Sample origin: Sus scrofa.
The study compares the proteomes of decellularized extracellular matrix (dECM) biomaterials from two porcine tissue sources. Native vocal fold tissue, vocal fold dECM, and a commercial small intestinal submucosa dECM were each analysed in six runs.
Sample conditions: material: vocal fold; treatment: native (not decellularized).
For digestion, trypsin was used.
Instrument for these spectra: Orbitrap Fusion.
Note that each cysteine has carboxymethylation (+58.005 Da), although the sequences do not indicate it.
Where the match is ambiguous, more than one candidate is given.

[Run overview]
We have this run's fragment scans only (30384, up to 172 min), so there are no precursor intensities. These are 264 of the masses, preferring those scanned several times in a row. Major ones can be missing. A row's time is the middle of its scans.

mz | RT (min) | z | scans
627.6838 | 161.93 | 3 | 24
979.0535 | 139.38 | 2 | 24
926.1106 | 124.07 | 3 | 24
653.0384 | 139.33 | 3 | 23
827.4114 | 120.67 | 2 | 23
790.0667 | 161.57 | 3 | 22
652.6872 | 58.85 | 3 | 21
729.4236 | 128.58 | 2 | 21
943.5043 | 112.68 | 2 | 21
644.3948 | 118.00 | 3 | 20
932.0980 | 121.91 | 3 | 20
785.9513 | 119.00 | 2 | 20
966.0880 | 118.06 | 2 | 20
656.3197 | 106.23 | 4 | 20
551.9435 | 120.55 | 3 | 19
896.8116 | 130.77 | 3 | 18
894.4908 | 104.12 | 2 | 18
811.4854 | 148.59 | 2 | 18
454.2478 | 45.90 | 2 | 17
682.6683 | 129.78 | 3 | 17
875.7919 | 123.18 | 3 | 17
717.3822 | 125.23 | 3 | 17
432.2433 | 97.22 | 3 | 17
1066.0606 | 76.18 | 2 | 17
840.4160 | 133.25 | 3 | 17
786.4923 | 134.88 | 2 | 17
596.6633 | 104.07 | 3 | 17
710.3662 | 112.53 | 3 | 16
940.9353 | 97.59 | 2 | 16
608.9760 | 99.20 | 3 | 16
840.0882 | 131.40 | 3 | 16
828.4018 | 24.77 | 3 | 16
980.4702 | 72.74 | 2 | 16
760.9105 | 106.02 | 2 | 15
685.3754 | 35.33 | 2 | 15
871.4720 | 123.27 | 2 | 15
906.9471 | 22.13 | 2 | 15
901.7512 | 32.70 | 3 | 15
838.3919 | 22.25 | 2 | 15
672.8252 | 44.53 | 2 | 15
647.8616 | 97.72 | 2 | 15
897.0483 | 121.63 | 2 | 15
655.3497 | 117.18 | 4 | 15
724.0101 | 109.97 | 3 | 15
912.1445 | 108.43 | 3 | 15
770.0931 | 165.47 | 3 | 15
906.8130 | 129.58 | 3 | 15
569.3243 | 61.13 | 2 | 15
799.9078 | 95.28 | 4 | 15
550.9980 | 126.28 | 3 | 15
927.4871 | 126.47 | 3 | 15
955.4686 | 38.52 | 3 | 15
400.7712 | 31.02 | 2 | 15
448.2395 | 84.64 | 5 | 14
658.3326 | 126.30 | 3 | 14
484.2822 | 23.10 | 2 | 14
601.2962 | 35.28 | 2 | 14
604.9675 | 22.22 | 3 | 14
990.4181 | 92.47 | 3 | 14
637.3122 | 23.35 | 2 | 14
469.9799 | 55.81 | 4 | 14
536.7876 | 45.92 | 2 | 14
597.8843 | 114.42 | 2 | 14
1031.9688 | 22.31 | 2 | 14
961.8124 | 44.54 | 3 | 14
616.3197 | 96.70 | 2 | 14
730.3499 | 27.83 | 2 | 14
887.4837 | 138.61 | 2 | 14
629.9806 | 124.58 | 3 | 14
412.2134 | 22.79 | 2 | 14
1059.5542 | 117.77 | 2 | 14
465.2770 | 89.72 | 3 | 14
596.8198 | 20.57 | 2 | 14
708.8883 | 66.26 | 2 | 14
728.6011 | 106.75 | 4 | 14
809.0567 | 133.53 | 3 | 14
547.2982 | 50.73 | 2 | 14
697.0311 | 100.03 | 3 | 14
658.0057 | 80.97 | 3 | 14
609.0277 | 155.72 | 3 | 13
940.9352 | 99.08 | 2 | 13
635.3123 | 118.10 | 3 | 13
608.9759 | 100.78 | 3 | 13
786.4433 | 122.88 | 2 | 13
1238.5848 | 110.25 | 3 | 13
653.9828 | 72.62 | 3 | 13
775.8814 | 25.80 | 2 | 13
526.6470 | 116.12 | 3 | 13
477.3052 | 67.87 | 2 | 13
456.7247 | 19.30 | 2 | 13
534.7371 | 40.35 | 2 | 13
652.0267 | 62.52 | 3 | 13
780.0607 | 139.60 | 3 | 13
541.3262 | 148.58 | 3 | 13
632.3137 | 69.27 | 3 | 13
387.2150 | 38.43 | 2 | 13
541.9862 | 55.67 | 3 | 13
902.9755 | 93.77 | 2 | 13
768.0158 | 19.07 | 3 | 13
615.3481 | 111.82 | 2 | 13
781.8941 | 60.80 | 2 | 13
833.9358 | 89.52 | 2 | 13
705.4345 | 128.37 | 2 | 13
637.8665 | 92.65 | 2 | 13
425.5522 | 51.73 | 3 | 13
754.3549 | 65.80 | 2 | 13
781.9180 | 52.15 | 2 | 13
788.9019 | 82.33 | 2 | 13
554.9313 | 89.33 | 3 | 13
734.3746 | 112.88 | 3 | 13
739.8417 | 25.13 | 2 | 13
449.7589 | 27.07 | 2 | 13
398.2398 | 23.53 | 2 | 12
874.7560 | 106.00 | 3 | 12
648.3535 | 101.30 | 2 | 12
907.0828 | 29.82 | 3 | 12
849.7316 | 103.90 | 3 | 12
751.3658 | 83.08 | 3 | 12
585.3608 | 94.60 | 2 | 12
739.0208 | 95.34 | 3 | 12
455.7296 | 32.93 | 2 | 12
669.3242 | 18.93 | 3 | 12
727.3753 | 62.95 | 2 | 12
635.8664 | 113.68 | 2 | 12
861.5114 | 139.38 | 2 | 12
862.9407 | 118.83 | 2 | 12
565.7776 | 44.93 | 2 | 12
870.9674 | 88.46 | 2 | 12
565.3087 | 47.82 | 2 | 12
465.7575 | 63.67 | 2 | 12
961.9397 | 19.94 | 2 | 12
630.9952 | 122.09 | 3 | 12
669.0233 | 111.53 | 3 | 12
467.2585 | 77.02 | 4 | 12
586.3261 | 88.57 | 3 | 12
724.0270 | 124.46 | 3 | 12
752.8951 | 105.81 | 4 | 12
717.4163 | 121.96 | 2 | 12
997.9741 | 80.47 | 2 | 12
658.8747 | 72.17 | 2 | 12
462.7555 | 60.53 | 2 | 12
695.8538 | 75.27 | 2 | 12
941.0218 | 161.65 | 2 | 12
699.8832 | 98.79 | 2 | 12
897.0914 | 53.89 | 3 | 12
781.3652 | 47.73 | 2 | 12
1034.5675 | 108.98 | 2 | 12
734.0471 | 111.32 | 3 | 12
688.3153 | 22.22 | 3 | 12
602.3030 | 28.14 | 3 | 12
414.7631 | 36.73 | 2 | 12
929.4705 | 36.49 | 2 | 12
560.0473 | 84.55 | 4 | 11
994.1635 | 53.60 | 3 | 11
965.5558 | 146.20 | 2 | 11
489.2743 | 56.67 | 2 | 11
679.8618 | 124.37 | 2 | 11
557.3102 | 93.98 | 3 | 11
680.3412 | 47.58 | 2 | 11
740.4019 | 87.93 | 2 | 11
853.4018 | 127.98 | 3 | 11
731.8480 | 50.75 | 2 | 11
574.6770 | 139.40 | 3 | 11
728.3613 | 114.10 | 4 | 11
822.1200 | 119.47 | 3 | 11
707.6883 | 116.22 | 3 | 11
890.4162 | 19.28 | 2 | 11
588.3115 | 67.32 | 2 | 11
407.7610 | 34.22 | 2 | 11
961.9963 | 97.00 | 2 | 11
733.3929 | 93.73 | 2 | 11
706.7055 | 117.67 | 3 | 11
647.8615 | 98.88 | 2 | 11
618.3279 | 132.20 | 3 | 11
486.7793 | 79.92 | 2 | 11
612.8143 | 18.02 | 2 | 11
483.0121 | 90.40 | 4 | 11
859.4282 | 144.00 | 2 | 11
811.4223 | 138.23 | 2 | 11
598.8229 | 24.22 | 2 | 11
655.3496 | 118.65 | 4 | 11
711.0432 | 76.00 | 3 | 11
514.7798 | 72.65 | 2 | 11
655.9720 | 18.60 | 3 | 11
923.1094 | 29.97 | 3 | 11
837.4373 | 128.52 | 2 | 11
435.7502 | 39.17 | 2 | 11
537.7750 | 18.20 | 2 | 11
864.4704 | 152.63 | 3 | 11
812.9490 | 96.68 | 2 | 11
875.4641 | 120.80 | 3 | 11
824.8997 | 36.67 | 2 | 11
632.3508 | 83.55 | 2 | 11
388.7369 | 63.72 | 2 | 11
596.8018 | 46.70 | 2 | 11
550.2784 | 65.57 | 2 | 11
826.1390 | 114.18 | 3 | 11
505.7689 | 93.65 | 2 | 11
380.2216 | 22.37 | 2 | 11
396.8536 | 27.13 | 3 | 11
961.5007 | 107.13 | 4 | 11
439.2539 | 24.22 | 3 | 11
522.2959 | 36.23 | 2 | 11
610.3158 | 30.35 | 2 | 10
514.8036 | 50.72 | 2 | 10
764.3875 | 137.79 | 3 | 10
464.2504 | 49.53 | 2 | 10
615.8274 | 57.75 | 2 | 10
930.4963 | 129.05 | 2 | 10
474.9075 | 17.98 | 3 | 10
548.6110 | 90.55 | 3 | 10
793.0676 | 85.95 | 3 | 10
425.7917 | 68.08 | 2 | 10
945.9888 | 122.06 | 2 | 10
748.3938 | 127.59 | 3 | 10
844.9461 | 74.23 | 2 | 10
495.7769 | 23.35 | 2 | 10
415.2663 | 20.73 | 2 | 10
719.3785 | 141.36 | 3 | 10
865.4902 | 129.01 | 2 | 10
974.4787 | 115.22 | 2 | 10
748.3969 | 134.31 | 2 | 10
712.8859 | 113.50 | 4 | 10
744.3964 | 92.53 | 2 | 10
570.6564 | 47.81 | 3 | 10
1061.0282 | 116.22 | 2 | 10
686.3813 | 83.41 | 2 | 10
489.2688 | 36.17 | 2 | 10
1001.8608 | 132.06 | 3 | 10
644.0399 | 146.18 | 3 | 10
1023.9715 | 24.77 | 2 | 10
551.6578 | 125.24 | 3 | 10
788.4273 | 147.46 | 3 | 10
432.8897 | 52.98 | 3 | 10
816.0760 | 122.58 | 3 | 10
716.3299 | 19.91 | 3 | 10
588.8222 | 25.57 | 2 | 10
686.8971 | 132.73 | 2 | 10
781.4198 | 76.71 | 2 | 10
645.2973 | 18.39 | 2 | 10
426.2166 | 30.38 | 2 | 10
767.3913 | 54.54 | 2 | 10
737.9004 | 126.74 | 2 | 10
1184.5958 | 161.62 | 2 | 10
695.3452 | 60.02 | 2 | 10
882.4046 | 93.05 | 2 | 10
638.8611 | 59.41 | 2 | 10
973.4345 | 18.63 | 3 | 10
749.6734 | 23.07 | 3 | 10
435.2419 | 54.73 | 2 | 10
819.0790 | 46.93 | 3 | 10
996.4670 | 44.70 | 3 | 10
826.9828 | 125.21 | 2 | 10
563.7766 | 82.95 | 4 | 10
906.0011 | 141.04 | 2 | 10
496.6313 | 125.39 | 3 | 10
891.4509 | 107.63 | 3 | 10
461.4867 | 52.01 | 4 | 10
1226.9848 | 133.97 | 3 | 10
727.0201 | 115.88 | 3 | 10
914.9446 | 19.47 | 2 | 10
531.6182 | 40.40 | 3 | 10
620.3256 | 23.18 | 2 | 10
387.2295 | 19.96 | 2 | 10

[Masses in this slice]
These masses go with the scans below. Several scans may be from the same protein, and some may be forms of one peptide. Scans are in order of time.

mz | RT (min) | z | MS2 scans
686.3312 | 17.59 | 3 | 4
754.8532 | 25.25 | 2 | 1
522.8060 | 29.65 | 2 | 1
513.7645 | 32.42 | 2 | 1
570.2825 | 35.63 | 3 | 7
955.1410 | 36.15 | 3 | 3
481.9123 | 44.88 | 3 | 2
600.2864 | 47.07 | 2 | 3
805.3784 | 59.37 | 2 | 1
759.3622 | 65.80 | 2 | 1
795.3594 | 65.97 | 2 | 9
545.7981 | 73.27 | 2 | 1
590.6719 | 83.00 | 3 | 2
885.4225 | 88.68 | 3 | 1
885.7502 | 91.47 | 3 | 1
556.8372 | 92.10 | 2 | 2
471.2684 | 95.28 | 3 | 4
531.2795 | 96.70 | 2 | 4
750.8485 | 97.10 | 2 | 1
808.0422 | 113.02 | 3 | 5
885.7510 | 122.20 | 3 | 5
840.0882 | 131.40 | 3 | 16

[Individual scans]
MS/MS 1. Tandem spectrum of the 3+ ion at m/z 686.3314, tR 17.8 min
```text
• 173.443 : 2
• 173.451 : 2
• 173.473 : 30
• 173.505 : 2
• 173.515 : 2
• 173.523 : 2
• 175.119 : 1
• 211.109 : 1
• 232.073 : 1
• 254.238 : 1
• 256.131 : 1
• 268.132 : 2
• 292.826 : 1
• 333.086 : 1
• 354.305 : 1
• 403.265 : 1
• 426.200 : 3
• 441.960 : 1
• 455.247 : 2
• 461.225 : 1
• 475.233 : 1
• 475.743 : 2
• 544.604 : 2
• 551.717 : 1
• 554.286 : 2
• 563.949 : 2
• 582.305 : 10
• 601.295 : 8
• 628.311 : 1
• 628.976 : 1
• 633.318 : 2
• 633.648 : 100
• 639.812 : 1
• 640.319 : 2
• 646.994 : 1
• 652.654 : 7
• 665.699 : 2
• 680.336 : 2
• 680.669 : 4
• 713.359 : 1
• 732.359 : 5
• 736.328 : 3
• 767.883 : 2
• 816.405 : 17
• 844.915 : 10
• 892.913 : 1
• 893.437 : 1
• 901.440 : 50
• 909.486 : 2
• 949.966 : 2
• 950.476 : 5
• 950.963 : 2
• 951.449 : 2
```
Sequence: no peptide assigned

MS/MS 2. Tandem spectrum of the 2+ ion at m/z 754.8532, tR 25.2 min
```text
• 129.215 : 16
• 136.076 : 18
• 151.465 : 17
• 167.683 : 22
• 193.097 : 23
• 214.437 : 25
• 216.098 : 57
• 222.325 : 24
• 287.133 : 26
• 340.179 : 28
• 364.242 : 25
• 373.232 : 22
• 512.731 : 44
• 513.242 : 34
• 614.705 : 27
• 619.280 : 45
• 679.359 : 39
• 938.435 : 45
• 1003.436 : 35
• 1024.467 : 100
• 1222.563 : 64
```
Sequence: SQAPTPGDAYSTASR (uncertain)
Protein: Fetuin B (FETUB, F1SFI6), if the peptide is right
Fragment matches:
| m/z | ion |
|---|---|
| 1024.467 | y10 |
| 512.731 | y10++ |
| 1222.563 | y12 |
| 216.098 | b2 |
| 287.133 | b3 |
| 136.076 | imm. Y |

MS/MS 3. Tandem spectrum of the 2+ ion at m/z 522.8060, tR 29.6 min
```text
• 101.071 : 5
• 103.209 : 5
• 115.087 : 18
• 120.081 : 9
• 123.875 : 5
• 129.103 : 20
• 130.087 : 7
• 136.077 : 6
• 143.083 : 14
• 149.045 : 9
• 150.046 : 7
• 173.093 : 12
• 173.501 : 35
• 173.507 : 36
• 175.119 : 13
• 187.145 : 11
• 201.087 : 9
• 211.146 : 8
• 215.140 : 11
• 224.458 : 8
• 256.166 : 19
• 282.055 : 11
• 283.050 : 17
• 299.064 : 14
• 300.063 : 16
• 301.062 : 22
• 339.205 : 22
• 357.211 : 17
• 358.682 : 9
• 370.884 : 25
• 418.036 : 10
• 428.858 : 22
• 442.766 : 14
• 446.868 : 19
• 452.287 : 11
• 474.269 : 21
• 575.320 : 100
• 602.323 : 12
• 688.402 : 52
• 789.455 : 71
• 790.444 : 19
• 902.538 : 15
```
Sequence: AALTITGAQAK (secure)
Protein: a variant or close relative of Ig-like domain-containing protein (A0A8D1T040)
Fragment matches:
| m/z | ion |
|---|---|
| 474.269 | y5 |
| 575.320 | y6 |
| 688.402 | y7 |
| 789.455 | y8 |
| 902.538 | y9 |
| 143.083 | b2 |
| 256.166 | b3 |
| 357.211 | b4 |
| 129.103 | y1-H2O |
| 130.087 | y1-NH3 |
| 442.766 | y9-H2O++ |
| 339.205 | b4-H2O |
| 452.287 | b5-H2O |
| 115.087 | a2 |
| 187.145 | int LT-CO |
| 215.140 | int LT |
| 101.071 | imm. Q |

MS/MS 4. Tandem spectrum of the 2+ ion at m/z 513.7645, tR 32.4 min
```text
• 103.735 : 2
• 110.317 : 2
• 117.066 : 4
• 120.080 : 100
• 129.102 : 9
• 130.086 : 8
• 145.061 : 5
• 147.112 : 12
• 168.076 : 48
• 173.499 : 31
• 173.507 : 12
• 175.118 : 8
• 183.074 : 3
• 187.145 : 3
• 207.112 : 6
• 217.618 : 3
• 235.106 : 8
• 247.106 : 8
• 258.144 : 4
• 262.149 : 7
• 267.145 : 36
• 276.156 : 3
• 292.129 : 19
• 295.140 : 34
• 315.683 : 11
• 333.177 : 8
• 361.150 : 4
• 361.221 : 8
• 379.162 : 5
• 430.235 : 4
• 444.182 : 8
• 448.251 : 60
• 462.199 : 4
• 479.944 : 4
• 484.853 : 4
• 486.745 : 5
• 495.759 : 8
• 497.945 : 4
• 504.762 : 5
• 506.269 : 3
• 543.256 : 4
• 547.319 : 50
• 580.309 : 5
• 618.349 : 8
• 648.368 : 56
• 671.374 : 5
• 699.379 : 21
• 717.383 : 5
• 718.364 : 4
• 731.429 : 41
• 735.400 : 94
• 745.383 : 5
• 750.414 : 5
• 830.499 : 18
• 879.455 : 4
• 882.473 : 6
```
Sequence: SGFSTVSVSR (secure)
Protein: Keratin, type II cytoskeletal 5 (A0A480ZYT5) (or a close relative)
Fragment matches:
| m/z | ion |
|---|---|
| 175.118 | y1 |
| 262.149 | y2 |
| 361.221 | y3 |
| 448.251 | y4 |
| 547.319 | y5 |
| 648.368 | y6 |
| 735.400 | y7 |
| 882.473 | y8 |
| 145.061 | b2 |
| 292.129 | b3 |
| 379.162 | b4 |
| 315.683 | y6-H2O++ |
| 717.383 | y7-H2O |
| 361.150 | b4-H2O |
| 462.199 | b5-H2O |
| 117.066 | a2 |
| 504.762 | p-H2O++ |
| 207.112 | int FS-CO |
| 235.106 | int FS |
| 120.080 | imm. F |

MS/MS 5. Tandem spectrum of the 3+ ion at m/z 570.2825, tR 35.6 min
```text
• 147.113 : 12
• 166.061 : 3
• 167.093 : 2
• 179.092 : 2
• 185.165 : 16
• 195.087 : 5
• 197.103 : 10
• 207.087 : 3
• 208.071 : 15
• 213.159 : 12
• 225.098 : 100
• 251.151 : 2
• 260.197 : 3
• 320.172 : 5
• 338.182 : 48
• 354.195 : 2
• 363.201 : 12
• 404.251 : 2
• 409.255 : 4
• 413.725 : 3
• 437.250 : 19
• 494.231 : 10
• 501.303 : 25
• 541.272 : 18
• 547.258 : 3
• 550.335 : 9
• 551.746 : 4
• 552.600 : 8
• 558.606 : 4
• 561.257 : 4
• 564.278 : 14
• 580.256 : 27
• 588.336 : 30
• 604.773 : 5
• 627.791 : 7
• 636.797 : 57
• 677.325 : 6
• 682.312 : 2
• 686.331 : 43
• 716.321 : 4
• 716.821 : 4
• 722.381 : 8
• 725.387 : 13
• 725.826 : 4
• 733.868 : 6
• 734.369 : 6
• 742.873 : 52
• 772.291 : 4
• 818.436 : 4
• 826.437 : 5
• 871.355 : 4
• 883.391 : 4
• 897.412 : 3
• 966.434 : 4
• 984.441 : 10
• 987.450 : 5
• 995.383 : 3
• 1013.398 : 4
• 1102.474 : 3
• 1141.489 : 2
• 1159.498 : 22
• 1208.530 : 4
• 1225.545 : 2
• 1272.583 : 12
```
Sequence: SHLVLGDCTHSPGSLK (secure)
Protein: BPI fold-containing family A member 1 (BPIFA1, Q5XW65)
Fragment matches:
| m/z | ion |
|---|---|
| 147.113 | y1 |
| 260.197 | y2 |
| 404.251 | y4 |
| 501.303 | y5 |
| 251.151 | y5++ |
| 588.336 | y6 |
| 725.387 | y7 |
| 363.201 | y7++ |
| 826.437 | y8 |
| 413.725 | y8++ |
| 987.450 | y9 |
| 494.231 | y9++ |
| 1102.474 | y10 |
| 551.746 | y10++ |
| 1159.498 | y11 |
| 580.256 | y11++ |
| 1272.583 | y12 |
| 636.797 | y12++ |
| 686.331 | y13++ |
| 742.873 | y14++ |
| 541.272 | y15+++ |
| 225.098 | b2 |
| 338.182 | b3 |
| 437.250 | b4 |
| 550.335 | b5 |
| 722.381 | b7 |
| 883.391 | b8 |
| 984.441 | b9 |
| 561.257 | b10++ |
| 1208.530 | b11 |
| 604.773 | b11++ |
| 354.195 | y7-H2O++ |
| 1141.489 | y11-H2O |
| 627.791 | y12-H2O++ |
| 677.325 | y13-H2O++ |
| 733.868 | y14-H2O++ |
| 734.369 | y14-NH3++ |
| 207.087 | b2-H2O |
| 320.172 | b3-H2O |
| 966.434 | b9-H2O |
| 716.321 | b14-H2O++ |
| 197.103 | a2 |
| 409.255 | a4 |
| 564.278 | p-H2O+++ |
| 185.165 | int LV-CO |
| 213.159 | int LV |
| 716.821 | b14-H2O++ isotope |

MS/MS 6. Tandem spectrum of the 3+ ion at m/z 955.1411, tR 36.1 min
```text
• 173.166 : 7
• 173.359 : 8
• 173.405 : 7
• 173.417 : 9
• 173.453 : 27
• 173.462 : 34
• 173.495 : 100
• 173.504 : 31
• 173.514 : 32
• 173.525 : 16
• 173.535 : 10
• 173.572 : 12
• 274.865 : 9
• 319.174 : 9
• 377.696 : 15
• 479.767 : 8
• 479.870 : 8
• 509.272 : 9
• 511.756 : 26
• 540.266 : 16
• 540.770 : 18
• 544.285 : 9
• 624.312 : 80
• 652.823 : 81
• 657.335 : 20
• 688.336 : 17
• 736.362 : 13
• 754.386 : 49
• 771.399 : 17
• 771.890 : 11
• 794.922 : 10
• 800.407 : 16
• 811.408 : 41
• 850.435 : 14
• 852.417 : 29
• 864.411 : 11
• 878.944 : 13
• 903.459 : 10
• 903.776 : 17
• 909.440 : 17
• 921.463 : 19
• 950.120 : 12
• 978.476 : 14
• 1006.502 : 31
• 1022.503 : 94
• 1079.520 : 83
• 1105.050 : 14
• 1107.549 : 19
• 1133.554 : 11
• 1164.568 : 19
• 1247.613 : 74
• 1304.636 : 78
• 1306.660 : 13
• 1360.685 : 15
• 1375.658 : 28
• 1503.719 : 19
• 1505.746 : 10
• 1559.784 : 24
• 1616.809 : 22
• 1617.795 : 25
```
Sequence: TRVTLEECEKIQAFDPELWVWGR (uncertain)
Protein: Speedy protein E4 (A0A8D0U6G4), if the peptide is right
Fragment matches:
| m/z | ion |
|---|---|
| 1304.636 | y10 |
| 652.823 | y10++ |
| 1375.658 | y11 |
| 688.336 | y11++ |
| 1503.719 | y12 |
| 1616.809 | y13 |
| 1247.613 | b10 |
| 624.312 | b10++ |
| 1360.685 | b11 |
| 1559.784 | b13 |
| 800.407 | y13-NH3++ |
| 736.362 | b12-NH3++ |
| 771.399 | b13-H2O++ |
| 771.890 | b13-NH3++ |
| 811.408 | int PELWVW |

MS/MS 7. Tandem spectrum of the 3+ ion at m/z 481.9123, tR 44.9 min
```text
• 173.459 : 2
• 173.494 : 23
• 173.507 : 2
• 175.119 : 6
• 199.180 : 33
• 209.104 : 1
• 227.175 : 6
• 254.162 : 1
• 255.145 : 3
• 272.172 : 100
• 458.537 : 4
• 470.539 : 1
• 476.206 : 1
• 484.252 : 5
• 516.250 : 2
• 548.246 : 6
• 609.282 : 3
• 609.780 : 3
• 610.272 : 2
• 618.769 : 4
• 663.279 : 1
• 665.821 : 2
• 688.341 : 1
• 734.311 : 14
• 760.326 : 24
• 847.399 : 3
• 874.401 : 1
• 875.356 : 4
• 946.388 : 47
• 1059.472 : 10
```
Sequence: LIADFREDPDPR (secure)
Protein: Aspartate aminotransferase, cytoplasmic (GOT1, P00503)
Fragment matches:
| m/z | ion |
|---|---|
| 175.119 | y1 |
| 272.172 | y2 |
| 484.252 | y4 |
| 516.250 | y8++ |
| 609.282 | y10++ |
| 665.821 | y11++ |
| 227.175 | b2 |
| 254.162 | y2-H2O |
| 255.145 | y2-NH3 |
| 199.180 | a2 |
| 548.246 | int DFRE |
| 609.780 | y10++ isotope |

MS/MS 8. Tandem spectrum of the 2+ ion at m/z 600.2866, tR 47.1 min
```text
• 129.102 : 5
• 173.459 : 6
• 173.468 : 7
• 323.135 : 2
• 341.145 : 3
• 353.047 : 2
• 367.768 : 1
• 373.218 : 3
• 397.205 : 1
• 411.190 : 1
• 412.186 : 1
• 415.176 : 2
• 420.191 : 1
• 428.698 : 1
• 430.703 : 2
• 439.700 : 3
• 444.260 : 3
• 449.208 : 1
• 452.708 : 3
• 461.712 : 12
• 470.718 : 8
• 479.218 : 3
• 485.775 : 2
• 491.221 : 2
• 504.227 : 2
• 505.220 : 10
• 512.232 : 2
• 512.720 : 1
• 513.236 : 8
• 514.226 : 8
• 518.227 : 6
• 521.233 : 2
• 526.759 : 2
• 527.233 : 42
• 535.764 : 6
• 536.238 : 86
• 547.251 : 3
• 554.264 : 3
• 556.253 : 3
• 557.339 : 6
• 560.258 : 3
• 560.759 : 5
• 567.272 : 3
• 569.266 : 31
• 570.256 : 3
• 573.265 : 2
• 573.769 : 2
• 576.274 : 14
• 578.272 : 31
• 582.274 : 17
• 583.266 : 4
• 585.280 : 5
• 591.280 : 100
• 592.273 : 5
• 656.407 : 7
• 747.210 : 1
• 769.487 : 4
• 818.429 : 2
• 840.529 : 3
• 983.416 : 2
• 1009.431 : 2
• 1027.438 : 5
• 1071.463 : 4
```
Sequence: unidentified

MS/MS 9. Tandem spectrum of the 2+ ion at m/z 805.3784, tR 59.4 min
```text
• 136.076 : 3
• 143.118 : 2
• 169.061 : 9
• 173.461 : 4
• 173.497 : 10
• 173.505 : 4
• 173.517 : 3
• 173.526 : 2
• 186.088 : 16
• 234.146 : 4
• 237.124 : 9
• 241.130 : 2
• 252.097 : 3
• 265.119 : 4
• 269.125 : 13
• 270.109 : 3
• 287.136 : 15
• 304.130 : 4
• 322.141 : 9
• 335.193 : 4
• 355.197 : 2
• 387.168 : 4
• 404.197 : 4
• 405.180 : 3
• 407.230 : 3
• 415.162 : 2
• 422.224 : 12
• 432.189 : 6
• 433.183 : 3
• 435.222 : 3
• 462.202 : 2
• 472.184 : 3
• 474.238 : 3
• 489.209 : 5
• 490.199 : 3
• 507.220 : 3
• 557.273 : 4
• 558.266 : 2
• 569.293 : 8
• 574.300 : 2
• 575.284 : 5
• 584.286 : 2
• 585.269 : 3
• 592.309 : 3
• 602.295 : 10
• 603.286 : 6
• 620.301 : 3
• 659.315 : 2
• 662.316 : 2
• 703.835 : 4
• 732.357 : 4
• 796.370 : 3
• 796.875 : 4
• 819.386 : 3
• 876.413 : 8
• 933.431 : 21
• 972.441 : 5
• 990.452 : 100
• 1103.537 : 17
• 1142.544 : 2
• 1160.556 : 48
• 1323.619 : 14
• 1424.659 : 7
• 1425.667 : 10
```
Sequence: GQTYGIGGGSYFSTSK (secure)
Protein: Zymogen granule protein 16B (ZG16B, A0A4X1VVM5)
Fragment matches:
| m/z | ion |
|---|---|
| 234.146 | y2 |
| 335.193 | y3 |
| 422.224 | y4 |
| 569.293 | y5 |
| 732.357 | y6 |
| 819.386 | y7 |
| 876.413 | y8 |
| 933.431 | y9 |
| 990.452 | y10 |
| 1103.537 | y11 |
| 1160.556 | y12 |
| 1323.619 | y13 |
| 662.316 | y13++ |
| 1424.659 | y14 |
| 186.088 | b2 |
| 287.136 | b3 |
| 507.220 | b5 |
| 620.301 | b6 |
| 972.441 | y10-H2O |
| 1142.544 | y12-H2O |
| 703.835 | y14-H2O++ |
| 169.061 | b2-NH3 |
| 269.125 | b3-H2O |
| 270.109 | b3-NH3 |
| 432.189 | b4-H2O |
| 489.209 | b5-H2O |
| 490.199 | b5-NH3 |
| 602.295 | b6-H2O |
| 659.315 | b7-H2O |
| 592.309 | a6 |
| 796.370 | p-H2O++ |
| 237.124 | int TY-CO |
| 265.119 | int TY |
| 304.130 | int TYG-H2O |
| 322.141 | int TYG |
| 435.222 | int TYGI |
| 136.076 | imm. Y |
| 796.875 | p-H2O++ isotope |
| 1425.667 | y14 isotope |

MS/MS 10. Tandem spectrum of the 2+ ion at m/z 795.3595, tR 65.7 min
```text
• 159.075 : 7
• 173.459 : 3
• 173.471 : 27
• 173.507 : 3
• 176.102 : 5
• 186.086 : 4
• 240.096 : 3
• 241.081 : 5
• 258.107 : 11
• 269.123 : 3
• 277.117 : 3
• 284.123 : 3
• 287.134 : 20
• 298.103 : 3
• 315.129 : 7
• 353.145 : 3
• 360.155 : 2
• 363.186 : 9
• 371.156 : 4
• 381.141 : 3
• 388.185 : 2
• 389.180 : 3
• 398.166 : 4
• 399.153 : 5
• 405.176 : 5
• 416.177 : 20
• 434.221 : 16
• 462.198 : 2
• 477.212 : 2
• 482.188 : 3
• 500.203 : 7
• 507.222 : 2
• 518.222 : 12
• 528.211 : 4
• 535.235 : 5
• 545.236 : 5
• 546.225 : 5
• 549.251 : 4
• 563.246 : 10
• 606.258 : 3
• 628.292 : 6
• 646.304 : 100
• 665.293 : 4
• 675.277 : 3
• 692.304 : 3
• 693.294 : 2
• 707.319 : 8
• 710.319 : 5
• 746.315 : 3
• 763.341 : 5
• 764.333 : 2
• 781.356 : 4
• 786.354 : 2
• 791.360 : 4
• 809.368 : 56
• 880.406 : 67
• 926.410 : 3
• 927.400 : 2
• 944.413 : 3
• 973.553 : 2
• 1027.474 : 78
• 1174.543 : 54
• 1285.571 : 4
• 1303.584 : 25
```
Sequence: TGQEFFAYPDASEK (secure)
Protein: Zymogen granule protein 16B (ZG16B, A0A4X1VVM5)
Fragment matches:
| m/z | ion |
|---|---|
| 363.186 | y3 |
| 434.221 | y4 |
| 549.251 | y5 |
| 646.304 | y6 |
| 809.368 | y7 |
| 880.406 | y8 |
| 1027.474 | y9 |
| 1174.543 | y10 |
| 1303.584 | y11 |
| 159.075 | b2 |
| 287.134 | b3 |
| 416.177 | b4 |
| 563.246 | b5 |
| 710.319 | b6 |
| 781.356 | b7 |
| 944.413 | b8 |
| 628.292 | y6-H2O |
| 791.360 | y7-H2O |
| 1285.571 | y11-H2O |
| 707.319 | y12-H2O++ |
| 269.123 | b3-H2O |
| 398.166 | b4-H2O |
| 399.153 | b4-NH3 |
| 545.236 | b5-H2O |
| 546.225 | b5-NH3 |
| 692.304 | b6-H2O |
| 693.294 | b6-NH3 |
| 763.341 | b7-H2O |
| 926.410 | b8-H2O |
| 388.185 | a4 |
| 786.354 | p-H2O++ |
| 186.086 | int GQ |
| 240.096 | int QE-H2O |
| 258.107 | int QE |
| 277.117 | int EF |
| 284.123 | int PDA |
| 315.129 | int GQE |
| 371.156 | int PDAS |
| 405.176 | int QEF |
| 462.198 | int GQEF |

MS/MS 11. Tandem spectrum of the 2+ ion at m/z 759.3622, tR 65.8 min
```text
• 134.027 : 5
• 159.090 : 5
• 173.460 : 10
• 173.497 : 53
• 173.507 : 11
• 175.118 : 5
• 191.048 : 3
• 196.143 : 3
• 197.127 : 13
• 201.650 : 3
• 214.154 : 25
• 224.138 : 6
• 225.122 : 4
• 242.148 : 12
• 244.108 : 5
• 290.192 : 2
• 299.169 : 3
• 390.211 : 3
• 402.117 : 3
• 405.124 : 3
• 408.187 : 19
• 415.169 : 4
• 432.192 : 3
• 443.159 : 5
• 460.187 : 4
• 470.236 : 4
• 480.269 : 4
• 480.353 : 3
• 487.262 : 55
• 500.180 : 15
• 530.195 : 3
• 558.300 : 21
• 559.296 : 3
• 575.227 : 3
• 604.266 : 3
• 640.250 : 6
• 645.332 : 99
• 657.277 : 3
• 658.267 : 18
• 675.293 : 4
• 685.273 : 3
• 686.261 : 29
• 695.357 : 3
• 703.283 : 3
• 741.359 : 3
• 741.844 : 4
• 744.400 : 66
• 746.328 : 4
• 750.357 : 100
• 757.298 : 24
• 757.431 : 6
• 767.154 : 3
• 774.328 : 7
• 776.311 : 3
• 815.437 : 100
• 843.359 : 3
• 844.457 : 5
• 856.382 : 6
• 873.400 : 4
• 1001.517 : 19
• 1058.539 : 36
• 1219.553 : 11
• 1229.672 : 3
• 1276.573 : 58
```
Sequence: QLGCGWAVSAPGSAR (secure)
Protein: Scavenger receptor cysteine-rich domain-containing protein DMBT1 (DMBT1, Q4A3R3)
Fragment matches:
| m/z | ion |
|---|---|
| 175.118 | y1 |
| 390.211 | y4 |
| 487.262 | y5 |
| 558.300 | y6 |
| 645.332 | y7 |
| 744.400 | y8 |
| 815.437 | y9 |
| 1001.517 | y10 |
| 1058.539 | y11 |
| 1219.553 | y12 |
| 1276.573 | y13 |
| 242.148 | b2 |
| 299.169 | b3 |
| 460.187 | b4 |
| 703.283 | b6 |
| 774.328 | b7 |
| 873.400 | b8 |
| 470.236 | y5-NH3 |
| 224.138 | b2-H2O |
| 225.122 | b2-NH3 |
| 443.159 | b4-NH3 |
| 500.180 | b5-NH3 |
| 685.273 | b6-H2O |
| 686.261 | b6-NH3 |
| 757.298 | b7-NH3 |
| 214.154 | a2 |
| 432.192 | a4 |
| 675.293 | a6 |
| 746.328 | a7 |
| 750.357 | p-H2O++ |
| 244.108 | int GW |
| 405.124 | int CGW |
| 159.090 | imm. W |

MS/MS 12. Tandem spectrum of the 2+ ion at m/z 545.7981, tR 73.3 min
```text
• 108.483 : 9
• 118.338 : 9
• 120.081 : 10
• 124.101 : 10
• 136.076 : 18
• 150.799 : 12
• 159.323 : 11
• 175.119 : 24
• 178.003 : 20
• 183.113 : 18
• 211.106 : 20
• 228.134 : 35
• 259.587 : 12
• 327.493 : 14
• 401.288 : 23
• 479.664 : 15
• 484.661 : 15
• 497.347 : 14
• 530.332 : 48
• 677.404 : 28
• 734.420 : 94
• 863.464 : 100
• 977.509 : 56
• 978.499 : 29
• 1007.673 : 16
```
Sequence: INEGFELLR (secure)
Protein: alcohol dehydrogenase (ADH1C, A0A5G2QDU0)
Fragment matches:
| m/z | ion |
|---|---|
| 175.119 | y1 |
| 401.288 | y3 |
| 530.332 | y4 |
| 677.404 | y5 |
| 734.420 | y6 |
| 863.464 | y7 |
| 977.509 | y8 |
| 228.134 | b2 |
| 211.106 | b2-NH3 |
| 120.081 | imm. F |

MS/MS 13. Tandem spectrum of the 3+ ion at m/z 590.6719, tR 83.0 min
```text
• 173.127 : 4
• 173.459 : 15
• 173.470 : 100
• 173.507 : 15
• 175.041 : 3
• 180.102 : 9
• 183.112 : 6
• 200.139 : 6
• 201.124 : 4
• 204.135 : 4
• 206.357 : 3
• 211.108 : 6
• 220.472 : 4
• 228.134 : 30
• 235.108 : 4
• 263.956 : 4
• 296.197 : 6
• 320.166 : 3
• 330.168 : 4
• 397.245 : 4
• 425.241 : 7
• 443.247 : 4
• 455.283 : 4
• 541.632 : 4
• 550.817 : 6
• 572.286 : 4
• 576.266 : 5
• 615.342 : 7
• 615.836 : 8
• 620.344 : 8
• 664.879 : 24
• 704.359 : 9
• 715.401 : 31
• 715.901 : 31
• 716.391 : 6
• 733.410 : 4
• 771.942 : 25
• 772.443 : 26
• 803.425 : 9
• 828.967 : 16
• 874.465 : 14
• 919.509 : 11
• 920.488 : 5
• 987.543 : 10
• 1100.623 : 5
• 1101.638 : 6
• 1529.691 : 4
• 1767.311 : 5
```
Sequence: LNITVELLAVKDEQGK (secure)
Protein: BPI fold-containing family A member 1 (BPIFA1, Q5XW65)
Fragment matches:
| m/z | ion |
|---|---|
| 204.135 | y2 |
| 576.266 | y5 |
| 704.359 | y6 |
| 803.425 | y7 |
| 874.465 | y8 |
| 987.543 | y9 |
| 1100.623 | y10 |
| 550.817 | y10++ |
| 615.342 | y11++ |
| 664.879 | y12++ |
| 715.401 | y13++ |
| 771.942 | y14++ |
| 828.967 | y15++ |
| 228.134 | b2 |
| 211.108 | b2-NH3 |
| 425.241 | b4-NH3 |
| 200.139 | a2 |
| 330.168 | int TVE |
| 715.901 | y13++ isotope |
| 772.443 | y14++ isotope |

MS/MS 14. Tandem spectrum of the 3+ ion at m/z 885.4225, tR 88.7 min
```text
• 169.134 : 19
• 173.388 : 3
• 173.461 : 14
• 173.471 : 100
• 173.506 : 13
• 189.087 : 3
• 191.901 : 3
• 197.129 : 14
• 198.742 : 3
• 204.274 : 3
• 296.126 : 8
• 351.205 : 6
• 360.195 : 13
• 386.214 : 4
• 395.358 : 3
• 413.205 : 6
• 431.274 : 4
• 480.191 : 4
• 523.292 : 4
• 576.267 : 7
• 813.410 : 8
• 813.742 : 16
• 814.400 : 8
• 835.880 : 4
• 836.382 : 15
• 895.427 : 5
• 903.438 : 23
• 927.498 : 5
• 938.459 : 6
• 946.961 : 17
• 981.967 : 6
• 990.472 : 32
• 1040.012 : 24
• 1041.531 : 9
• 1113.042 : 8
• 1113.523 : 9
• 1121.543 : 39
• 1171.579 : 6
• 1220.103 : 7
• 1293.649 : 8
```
Sequence: DTPVYVSSPTWENHNGVFTTAGFK (probable)
Protein: Aspartate aminotransferase, cytoplasmic (GOT1, P00503)
Fragment matches:
| m/z | ion |
|---|---|
| 351.205 | y3 |
| 523.292 | y5 |
| 386.214 | y7++ |
| 927.498 | y9 |
| 1041.531 | y10 |
| 903.438 | y16++ |
| 946.961 | y17++ |
| 990.472 | y18++ |
| 1040.012 | y19++ |
| 1121.543 | y20++ |
| 413.205 | b4 |
| 576.267 | b5 |
| 938.459 | y17-NH3++ |
| 981.967 | y18-NH3++ |
| 1113.042 | y20-NH3++ |
| 296.126 | b3-H2O |
| 189.087 | a2 |
| 360.195 | int PVY |

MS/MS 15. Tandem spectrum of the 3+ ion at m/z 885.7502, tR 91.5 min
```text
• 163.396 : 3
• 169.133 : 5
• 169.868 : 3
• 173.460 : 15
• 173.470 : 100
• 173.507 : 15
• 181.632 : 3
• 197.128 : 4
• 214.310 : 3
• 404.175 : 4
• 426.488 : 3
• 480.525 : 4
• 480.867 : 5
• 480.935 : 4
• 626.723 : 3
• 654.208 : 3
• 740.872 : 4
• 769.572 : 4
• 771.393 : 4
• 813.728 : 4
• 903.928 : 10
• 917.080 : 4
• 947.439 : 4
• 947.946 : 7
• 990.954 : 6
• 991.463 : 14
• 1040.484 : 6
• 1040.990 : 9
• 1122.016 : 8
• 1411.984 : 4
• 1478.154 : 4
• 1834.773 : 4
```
Against scan 14, the neutral mass is about 0.98 Da heavier. Moved by the same mass, divided by the ion's charge: that scan's y16++ to 903.928, y17++ to 947.439, y18++ to 990.954, y19++ to 1040.484, y20++ to 1122.016.
Sequence: DTPVYVSSPTWENHN[+0.9840]GVFTTAGFK (favoured); or DTPVYVSSPTWEN[+0.9840]HNGVFTTAGFK (outside chance)
Localization is not certain.
Protein: Aspartate aminotransferase, cytoplasmic (GOT1, P00503)
Fragment matches, assuming the first:
| m/z | ion |
|---|---|
| 771.393 | y7 |
| 903.928 | y16++ |
| 947.439 | y17++ |
| 990.954 | y18++ |
| 1040.484 | y19++ |
| 1122.016 | y20++ |
| 947.946 | y17++ isotope |
| 991.463 | y18++ isotope |
| 1040.990 | y19++ isotope |

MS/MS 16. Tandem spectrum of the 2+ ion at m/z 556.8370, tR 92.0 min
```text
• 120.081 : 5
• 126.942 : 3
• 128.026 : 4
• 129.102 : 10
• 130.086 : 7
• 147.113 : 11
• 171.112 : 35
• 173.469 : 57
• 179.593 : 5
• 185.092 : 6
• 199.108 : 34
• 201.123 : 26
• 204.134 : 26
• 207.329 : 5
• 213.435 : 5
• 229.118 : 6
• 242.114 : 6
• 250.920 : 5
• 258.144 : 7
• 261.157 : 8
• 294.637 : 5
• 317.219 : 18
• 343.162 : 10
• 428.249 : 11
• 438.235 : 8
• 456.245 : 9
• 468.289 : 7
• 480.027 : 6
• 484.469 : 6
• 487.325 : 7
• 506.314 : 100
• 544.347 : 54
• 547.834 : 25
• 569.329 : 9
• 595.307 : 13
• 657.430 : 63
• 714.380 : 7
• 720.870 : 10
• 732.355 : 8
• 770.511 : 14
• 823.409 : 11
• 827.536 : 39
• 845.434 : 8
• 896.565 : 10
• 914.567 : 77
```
Sequence: TPSGLLGGLLGK (secure)
Protein: BPI fold-containing family A member 1 (BPIFA1, Q5XW65)
Fragment matches:
| m/z | ion |
|---|---|
| 147.113 | y1 |
| 204.134 | y2 |
| 317.219 | y3 |
| 487.325 | y5 |
| 544.347 | y6 |
| 657.430 | y7 |
| 770.511 | y8 |
| 827.536 | y9 |
| 914.567 | y10 |
| 506.314 | y11++ |
| 199.108 | b2 |
| 343.162 | b4 |
| 456.245 | b5 |
| 569.329 | b6 |
| 129.102 | y1-H2O |
| 130.086 | y1-NH3 |
| 896.565 | y10-H2O |
| 438.235 | b5-H2O |
| 171.112 | a2 |
| 258.144 | a3 |
| 428.249 | a5 |
| 547.834 | p-H2O++ |
| 185.092 | int PS |
| 242.114 | int PSG |

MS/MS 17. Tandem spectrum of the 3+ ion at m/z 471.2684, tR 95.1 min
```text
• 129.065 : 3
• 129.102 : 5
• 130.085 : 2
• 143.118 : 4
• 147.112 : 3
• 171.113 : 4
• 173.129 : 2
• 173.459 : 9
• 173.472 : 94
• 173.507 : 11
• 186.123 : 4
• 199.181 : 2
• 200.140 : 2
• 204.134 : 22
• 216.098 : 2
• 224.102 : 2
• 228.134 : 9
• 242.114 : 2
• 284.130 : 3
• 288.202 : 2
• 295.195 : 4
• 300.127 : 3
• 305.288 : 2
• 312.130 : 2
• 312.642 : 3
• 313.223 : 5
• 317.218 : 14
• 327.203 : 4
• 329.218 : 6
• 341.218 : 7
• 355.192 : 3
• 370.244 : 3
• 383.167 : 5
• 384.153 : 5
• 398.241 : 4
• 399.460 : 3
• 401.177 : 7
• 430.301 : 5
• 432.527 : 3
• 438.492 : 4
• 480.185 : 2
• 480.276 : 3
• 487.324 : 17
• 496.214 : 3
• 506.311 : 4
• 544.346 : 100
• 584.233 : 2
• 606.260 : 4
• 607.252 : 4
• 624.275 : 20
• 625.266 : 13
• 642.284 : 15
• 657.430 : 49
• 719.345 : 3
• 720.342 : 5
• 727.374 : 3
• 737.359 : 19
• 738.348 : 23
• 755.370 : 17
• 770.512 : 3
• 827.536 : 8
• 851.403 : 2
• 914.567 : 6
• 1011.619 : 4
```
Relative to scan 16, this peptide measures about 299.12 Da heavier. Recurring here: that scan's y3, y5, y6, y7, y8, y9, y10 and y11++. Shifted by that mass: scan 16's b4 to 642.284 (b8 here), b5 to 755.370 (b9 here).
Sequence: AGGNTPSGLLGGLLGK (secure)
Protein: BPI fold-containing family A member 1 (BPIFA1, Q5XW65)
Fragment matches:
| m/z | ion |
|---|---|
| 147.112 | y1 |
| 204.134 | y2 |
| 317.218 | y3 |
| 430.301 | y4 |
| 487.324 | y5 |
| 544.346 | y6 |
| 657.430 | y7 |
| 329.218 | y7++ |
| 770.512 | y8 |
| 827.536 | y9 |
| 914.567 | y10 |
| 1011.619 | y11 |
| 506.311 | y11++ |
| 129.065 | b2 |
| 300.127 | b4 |
| 401.177 | b5 |
| 642.284 | b8 |
| 755.370 | b9 |
| 129.102 | y1-H2O |
| 130.085 | y1-NH3 |
| 186.123 | y2-H2O |
| 383.167 | b5-H2O |
| 384.153 | b5-NH3 |
| 624.275 | b8-H2O |
| 625.266 | b8-NH3 |
| 737.359 | b9-H2O |
| 738.348 | b9-NH3 |
| 727.374 | a9 |
| 143.118 | int GL-CO |
| 171.113 | int GL |
| 216.098 | int NT |
| 224.102 | int PSG-H2O |
| 228.134 | int LGG |
| 242.114 | int PSG |
| 341.218 | int GLLG |

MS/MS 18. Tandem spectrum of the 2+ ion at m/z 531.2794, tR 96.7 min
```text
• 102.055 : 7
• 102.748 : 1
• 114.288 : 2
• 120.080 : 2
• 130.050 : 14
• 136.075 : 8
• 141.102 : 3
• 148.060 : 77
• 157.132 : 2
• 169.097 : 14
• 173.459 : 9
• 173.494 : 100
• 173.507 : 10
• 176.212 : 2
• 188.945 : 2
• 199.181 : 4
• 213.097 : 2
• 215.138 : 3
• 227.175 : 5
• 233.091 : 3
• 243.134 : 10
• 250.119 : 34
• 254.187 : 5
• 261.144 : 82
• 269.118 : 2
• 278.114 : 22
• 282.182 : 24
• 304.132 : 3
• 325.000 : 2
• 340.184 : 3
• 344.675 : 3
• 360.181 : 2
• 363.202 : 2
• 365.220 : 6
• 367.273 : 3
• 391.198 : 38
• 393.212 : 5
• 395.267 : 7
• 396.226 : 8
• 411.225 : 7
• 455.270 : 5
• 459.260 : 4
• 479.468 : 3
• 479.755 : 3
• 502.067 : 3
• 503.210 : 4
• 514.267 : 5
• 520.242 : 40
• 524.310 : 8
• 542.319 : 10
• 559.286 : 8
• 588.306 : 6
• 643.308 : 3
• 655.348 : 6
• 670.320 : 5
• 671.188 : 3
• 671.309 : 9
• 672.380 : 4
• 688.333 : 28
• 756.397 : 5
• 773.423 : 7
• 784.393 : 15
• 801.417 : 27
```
Sequence: NYLEPAILE (secure)
Protein: Isoform 2 of Sarcoplasmic/endoplasmic reticulum calcium ATPase 2 (ATP2A2, P11607-2)
Fragment matches:
| m/z | ion |
|---|---|
| 148.060 | y1 |
| 261.144 | y2 |
| 542.319 | y5 |
| 278.114 | b2 |
| 391.198 | b3 |
| 520.242 | b4 |
| 688.333 | b6 |
| 801.417 | b7 |
| 130.050 | y1-H2O |
| 243.134 | y2-H2O |
| 524.310 | y5-H2O |
| 503.210 | b4-NH3 |
| 670.320 | b6-H2O |
| 671.309 | b6-NH3 |
| 784.393 | b7-NH3 |
| 250.119 | a2 |
| 363.202 | a3 |
| 773.423 | a7 |
| 141.102 | int PA-CO |
| 169.097 | int PA |
| 199.181 | int IL-CO |
| 227.175 | int IL |
| 282.182 | int PAI |
| 340.184 | int LEP |
| 395.267 | int PAIL |
| 411.225 | int LEPA |
| 102.055 | imm. E |
| 136.075 | imm. Y |

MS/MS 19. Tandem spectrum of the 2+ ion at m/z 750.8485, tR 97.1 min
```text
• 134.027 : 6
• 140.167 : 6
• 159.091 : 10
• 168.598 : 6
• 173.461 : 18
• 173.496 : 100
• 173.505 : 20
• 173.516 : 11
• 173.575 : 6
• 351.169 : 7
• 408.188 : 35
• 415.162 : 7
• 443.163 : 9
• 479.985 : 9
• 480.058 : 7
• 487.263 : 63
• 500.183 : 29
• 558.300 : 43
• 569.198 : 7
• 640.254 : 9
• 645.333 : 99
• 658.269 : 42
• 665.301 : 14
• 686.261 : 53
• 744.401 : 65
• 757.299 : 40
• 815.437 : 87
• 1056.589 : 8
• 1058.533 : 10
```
Compared with scan 11, this peptide measures about 17.03 Da lighter. Recurring here: that scan's y5, y6, y7, y8, y9 and y11. Shifted by that mass: scan 11's b4 to 443.163, b6 to 686.261, b7 to 757.299.
Sequence: [-17.0265]-QLGCGWAVSAPGSAR (secure)
Protein: Scavenger receptor cysteine-rich domain-containing protein DMBT1 (DMBT1, Q4A3R3)
Fragment matches:
| m/z | ion |
|---|---|
| 487.263 | y5 |
| 558.300 | y6 |
| 645.333 | y7 |
| 744.401 | y8 |
| 815.437 | y9 |
| 1058.533 | y11 |
| 443.163 | b4 |
| 500.183 | b5 |
| 686.261 | b6 |
| 757.299 | b7 |
| 415.162 | a4 |
| 658.269 | a6 |
| 159.091 | imm. W |

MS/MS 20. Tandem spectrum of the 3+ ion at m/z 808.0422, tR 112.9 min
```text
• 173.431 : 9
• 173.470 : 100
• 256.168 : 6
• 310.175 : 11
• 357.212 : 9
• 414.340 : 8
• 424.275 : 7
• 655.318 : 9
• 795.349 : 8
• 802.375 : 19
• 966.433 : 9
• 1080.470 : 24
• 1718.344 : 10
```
Sequence: AALTITGAQAEDEADYFCALYK (probable)
Protein: Ig-like domain-containing protein (A0A8D1T040)
Fragment matches:
| m/z | ion |
|---|---|
| 310.175 | y2 |
| 655.318 | y5 |
| 802.375 | y6 |
| 1080.470 | y8 |
| 256.168 | b3 |
| 357.212 | b4 |

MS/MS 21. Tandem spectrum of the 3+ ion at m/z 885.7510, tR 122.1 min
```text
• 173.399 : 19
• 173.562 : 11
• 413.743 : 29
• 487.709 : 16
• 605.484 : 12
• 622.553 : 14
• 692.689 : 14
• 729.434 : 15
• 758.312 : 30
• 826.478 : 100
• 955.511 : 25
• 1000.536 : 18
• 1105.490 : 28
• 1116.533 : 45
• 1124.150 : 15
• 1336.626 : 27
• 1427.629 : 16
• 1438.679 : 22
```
Sequence: HGGEDYVFSLLTGYCEPPTGVSLR (probable)
Protein: Cytochrome c1, heme protein, mitochondrial (CYC1, A0A287AZF9)
Fragment matches:
| m/z | ion |
|---|---|
| 729.434 | y7 |
| 826.478 | y8 |
| 413.743 | y8++ |
| 955.511 | y9 |
| 1116.533 | y10 |
| 1336.626 | y12 |
| 758.312 | b7 |
| 1105.490 | b10 |
| 487.709 | b9-H2O++ |

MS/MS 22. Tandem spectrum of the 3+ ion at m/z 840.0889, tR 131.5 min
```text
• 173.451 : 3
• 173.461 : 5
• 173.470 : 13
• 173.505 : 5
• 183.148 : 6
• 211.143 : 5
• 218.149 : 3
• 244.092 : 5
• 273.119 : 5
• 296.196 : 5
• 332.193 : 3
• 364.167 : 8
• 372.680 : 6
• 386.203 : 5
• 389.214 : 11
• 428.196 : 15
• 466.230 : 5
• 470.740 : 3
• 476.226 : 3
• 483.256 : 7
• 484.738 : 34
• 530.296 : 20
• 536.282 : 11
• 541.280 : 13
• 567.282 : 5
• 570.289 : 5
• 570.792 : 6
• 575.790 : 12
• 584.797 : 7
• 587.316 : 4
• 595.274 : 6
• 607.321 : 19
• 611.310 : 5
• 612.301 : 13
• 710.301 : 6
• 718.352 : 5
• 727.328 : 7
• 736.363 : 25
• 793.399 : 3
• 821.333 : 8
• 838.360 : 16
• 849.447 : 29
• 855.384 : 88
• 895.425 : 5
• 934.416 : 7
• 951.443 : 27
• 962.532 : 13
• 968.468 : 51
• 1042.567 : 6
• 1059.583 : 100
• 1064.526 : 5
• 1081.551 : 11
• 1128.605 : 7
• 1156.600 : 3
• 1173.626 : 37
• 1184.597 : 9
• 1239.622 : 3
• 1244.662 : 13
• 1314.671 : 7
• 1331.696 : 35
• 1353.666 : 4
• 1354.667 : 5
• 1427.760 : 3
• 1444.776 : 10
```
Sequence: unidentified

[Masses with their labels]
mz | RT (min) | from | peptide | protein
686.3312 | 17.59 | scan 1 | no label | -
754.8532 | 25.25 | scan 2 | SQAPTPGDAYSTASR (uncertain) | FETUB, if the peptide is right
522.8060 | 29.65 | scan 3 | AALTITGAQAK | a variant or close relative of Ig-like domain-containing protein (A0A8D1T040)
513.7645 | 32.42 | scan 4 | SGFSTVSVSR | Keratin, type II cytoskeletal 5 (A0A480ZYT5) (or a close relative)
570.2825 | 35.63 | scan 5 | SHLVLGDCTHSPGSLK | BPIFA1
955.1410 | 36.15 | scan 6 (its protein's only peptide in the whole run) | TRVTLEECEKIQAFDPELWVWGR (only a guess) | Speedy protein E4 (A0A8D0U6G4), if the peptide is right (rests on one peptide)
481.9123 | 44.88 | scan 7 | LIADFREDPDPR | GOT1
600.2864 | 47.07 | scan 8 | no label | -
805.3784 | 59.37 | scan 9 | GQTYGIGGGSYFSTSK | ZG16B
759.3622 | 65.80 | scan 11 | QLGCGWAVSAPGSAR | DMBT1
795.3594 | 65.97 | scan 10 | TGQEFFAYPDASEK | ZG16B
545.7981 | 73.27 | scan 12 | INEGFELLR | ADH1C
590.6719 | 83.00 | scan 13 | LNITVELLAVKDEQGK | BPIFA1
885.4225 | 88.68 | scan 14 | DTPVYVSSPTWENHNGVFTTAGFK | GOT1
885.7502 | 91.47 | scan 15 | DTPVYVSSPTWENHN[+0.9840]GVFTTAGFK (site uncertain) | GOT1
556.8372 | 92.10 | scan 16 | TPSGLLGGLLGK | BPIFA1
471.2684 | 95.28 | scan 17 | AGGNTPSGLLGGLLGK | BPIFA1
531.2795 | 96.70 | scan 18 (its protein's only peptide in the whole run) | NYLEPAILE | ATP2A2 (rests on one peptide)
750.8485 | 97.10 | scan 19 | [-17.0265]-QLGCGWAVSAPGSAR | DMBT1
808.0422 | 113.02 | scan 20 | AALTITGAQAEDEADYFCALYK | Ig-like domain-containing protein (A0A8D1T040)
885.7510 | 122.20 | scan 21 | HGGEDYVFSLLTGYCEPPTGVSLR | CYC1
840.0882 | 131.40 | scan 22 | no label | -

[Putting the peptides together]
- Scans 3 and 20: 2 peptides of Ig-like domain-containing protein (A0A8D1T040) or of its close relatives.
- Scans 5, 13, 16 and 17: 4 peptides of BPI fold-containing family A member 1 (BPIFA1, Q5XW65). These scans cover residues 73-88 and 150-181 of its 249 residues.
- Scans 7, 14 and 15: 2 peptides of Aspartate aminotransferase, cytoplasmic (GOT1, P00503). These scans cover residues 21-32 and 131-154 of its 413 residues.
- Scans 9 and 10: 2 peptides of Zymogen granule protein 16B (ZG16B, A0A4X1VVM5). These scans cover residues 18-33 and 115-128 of its 169 residues.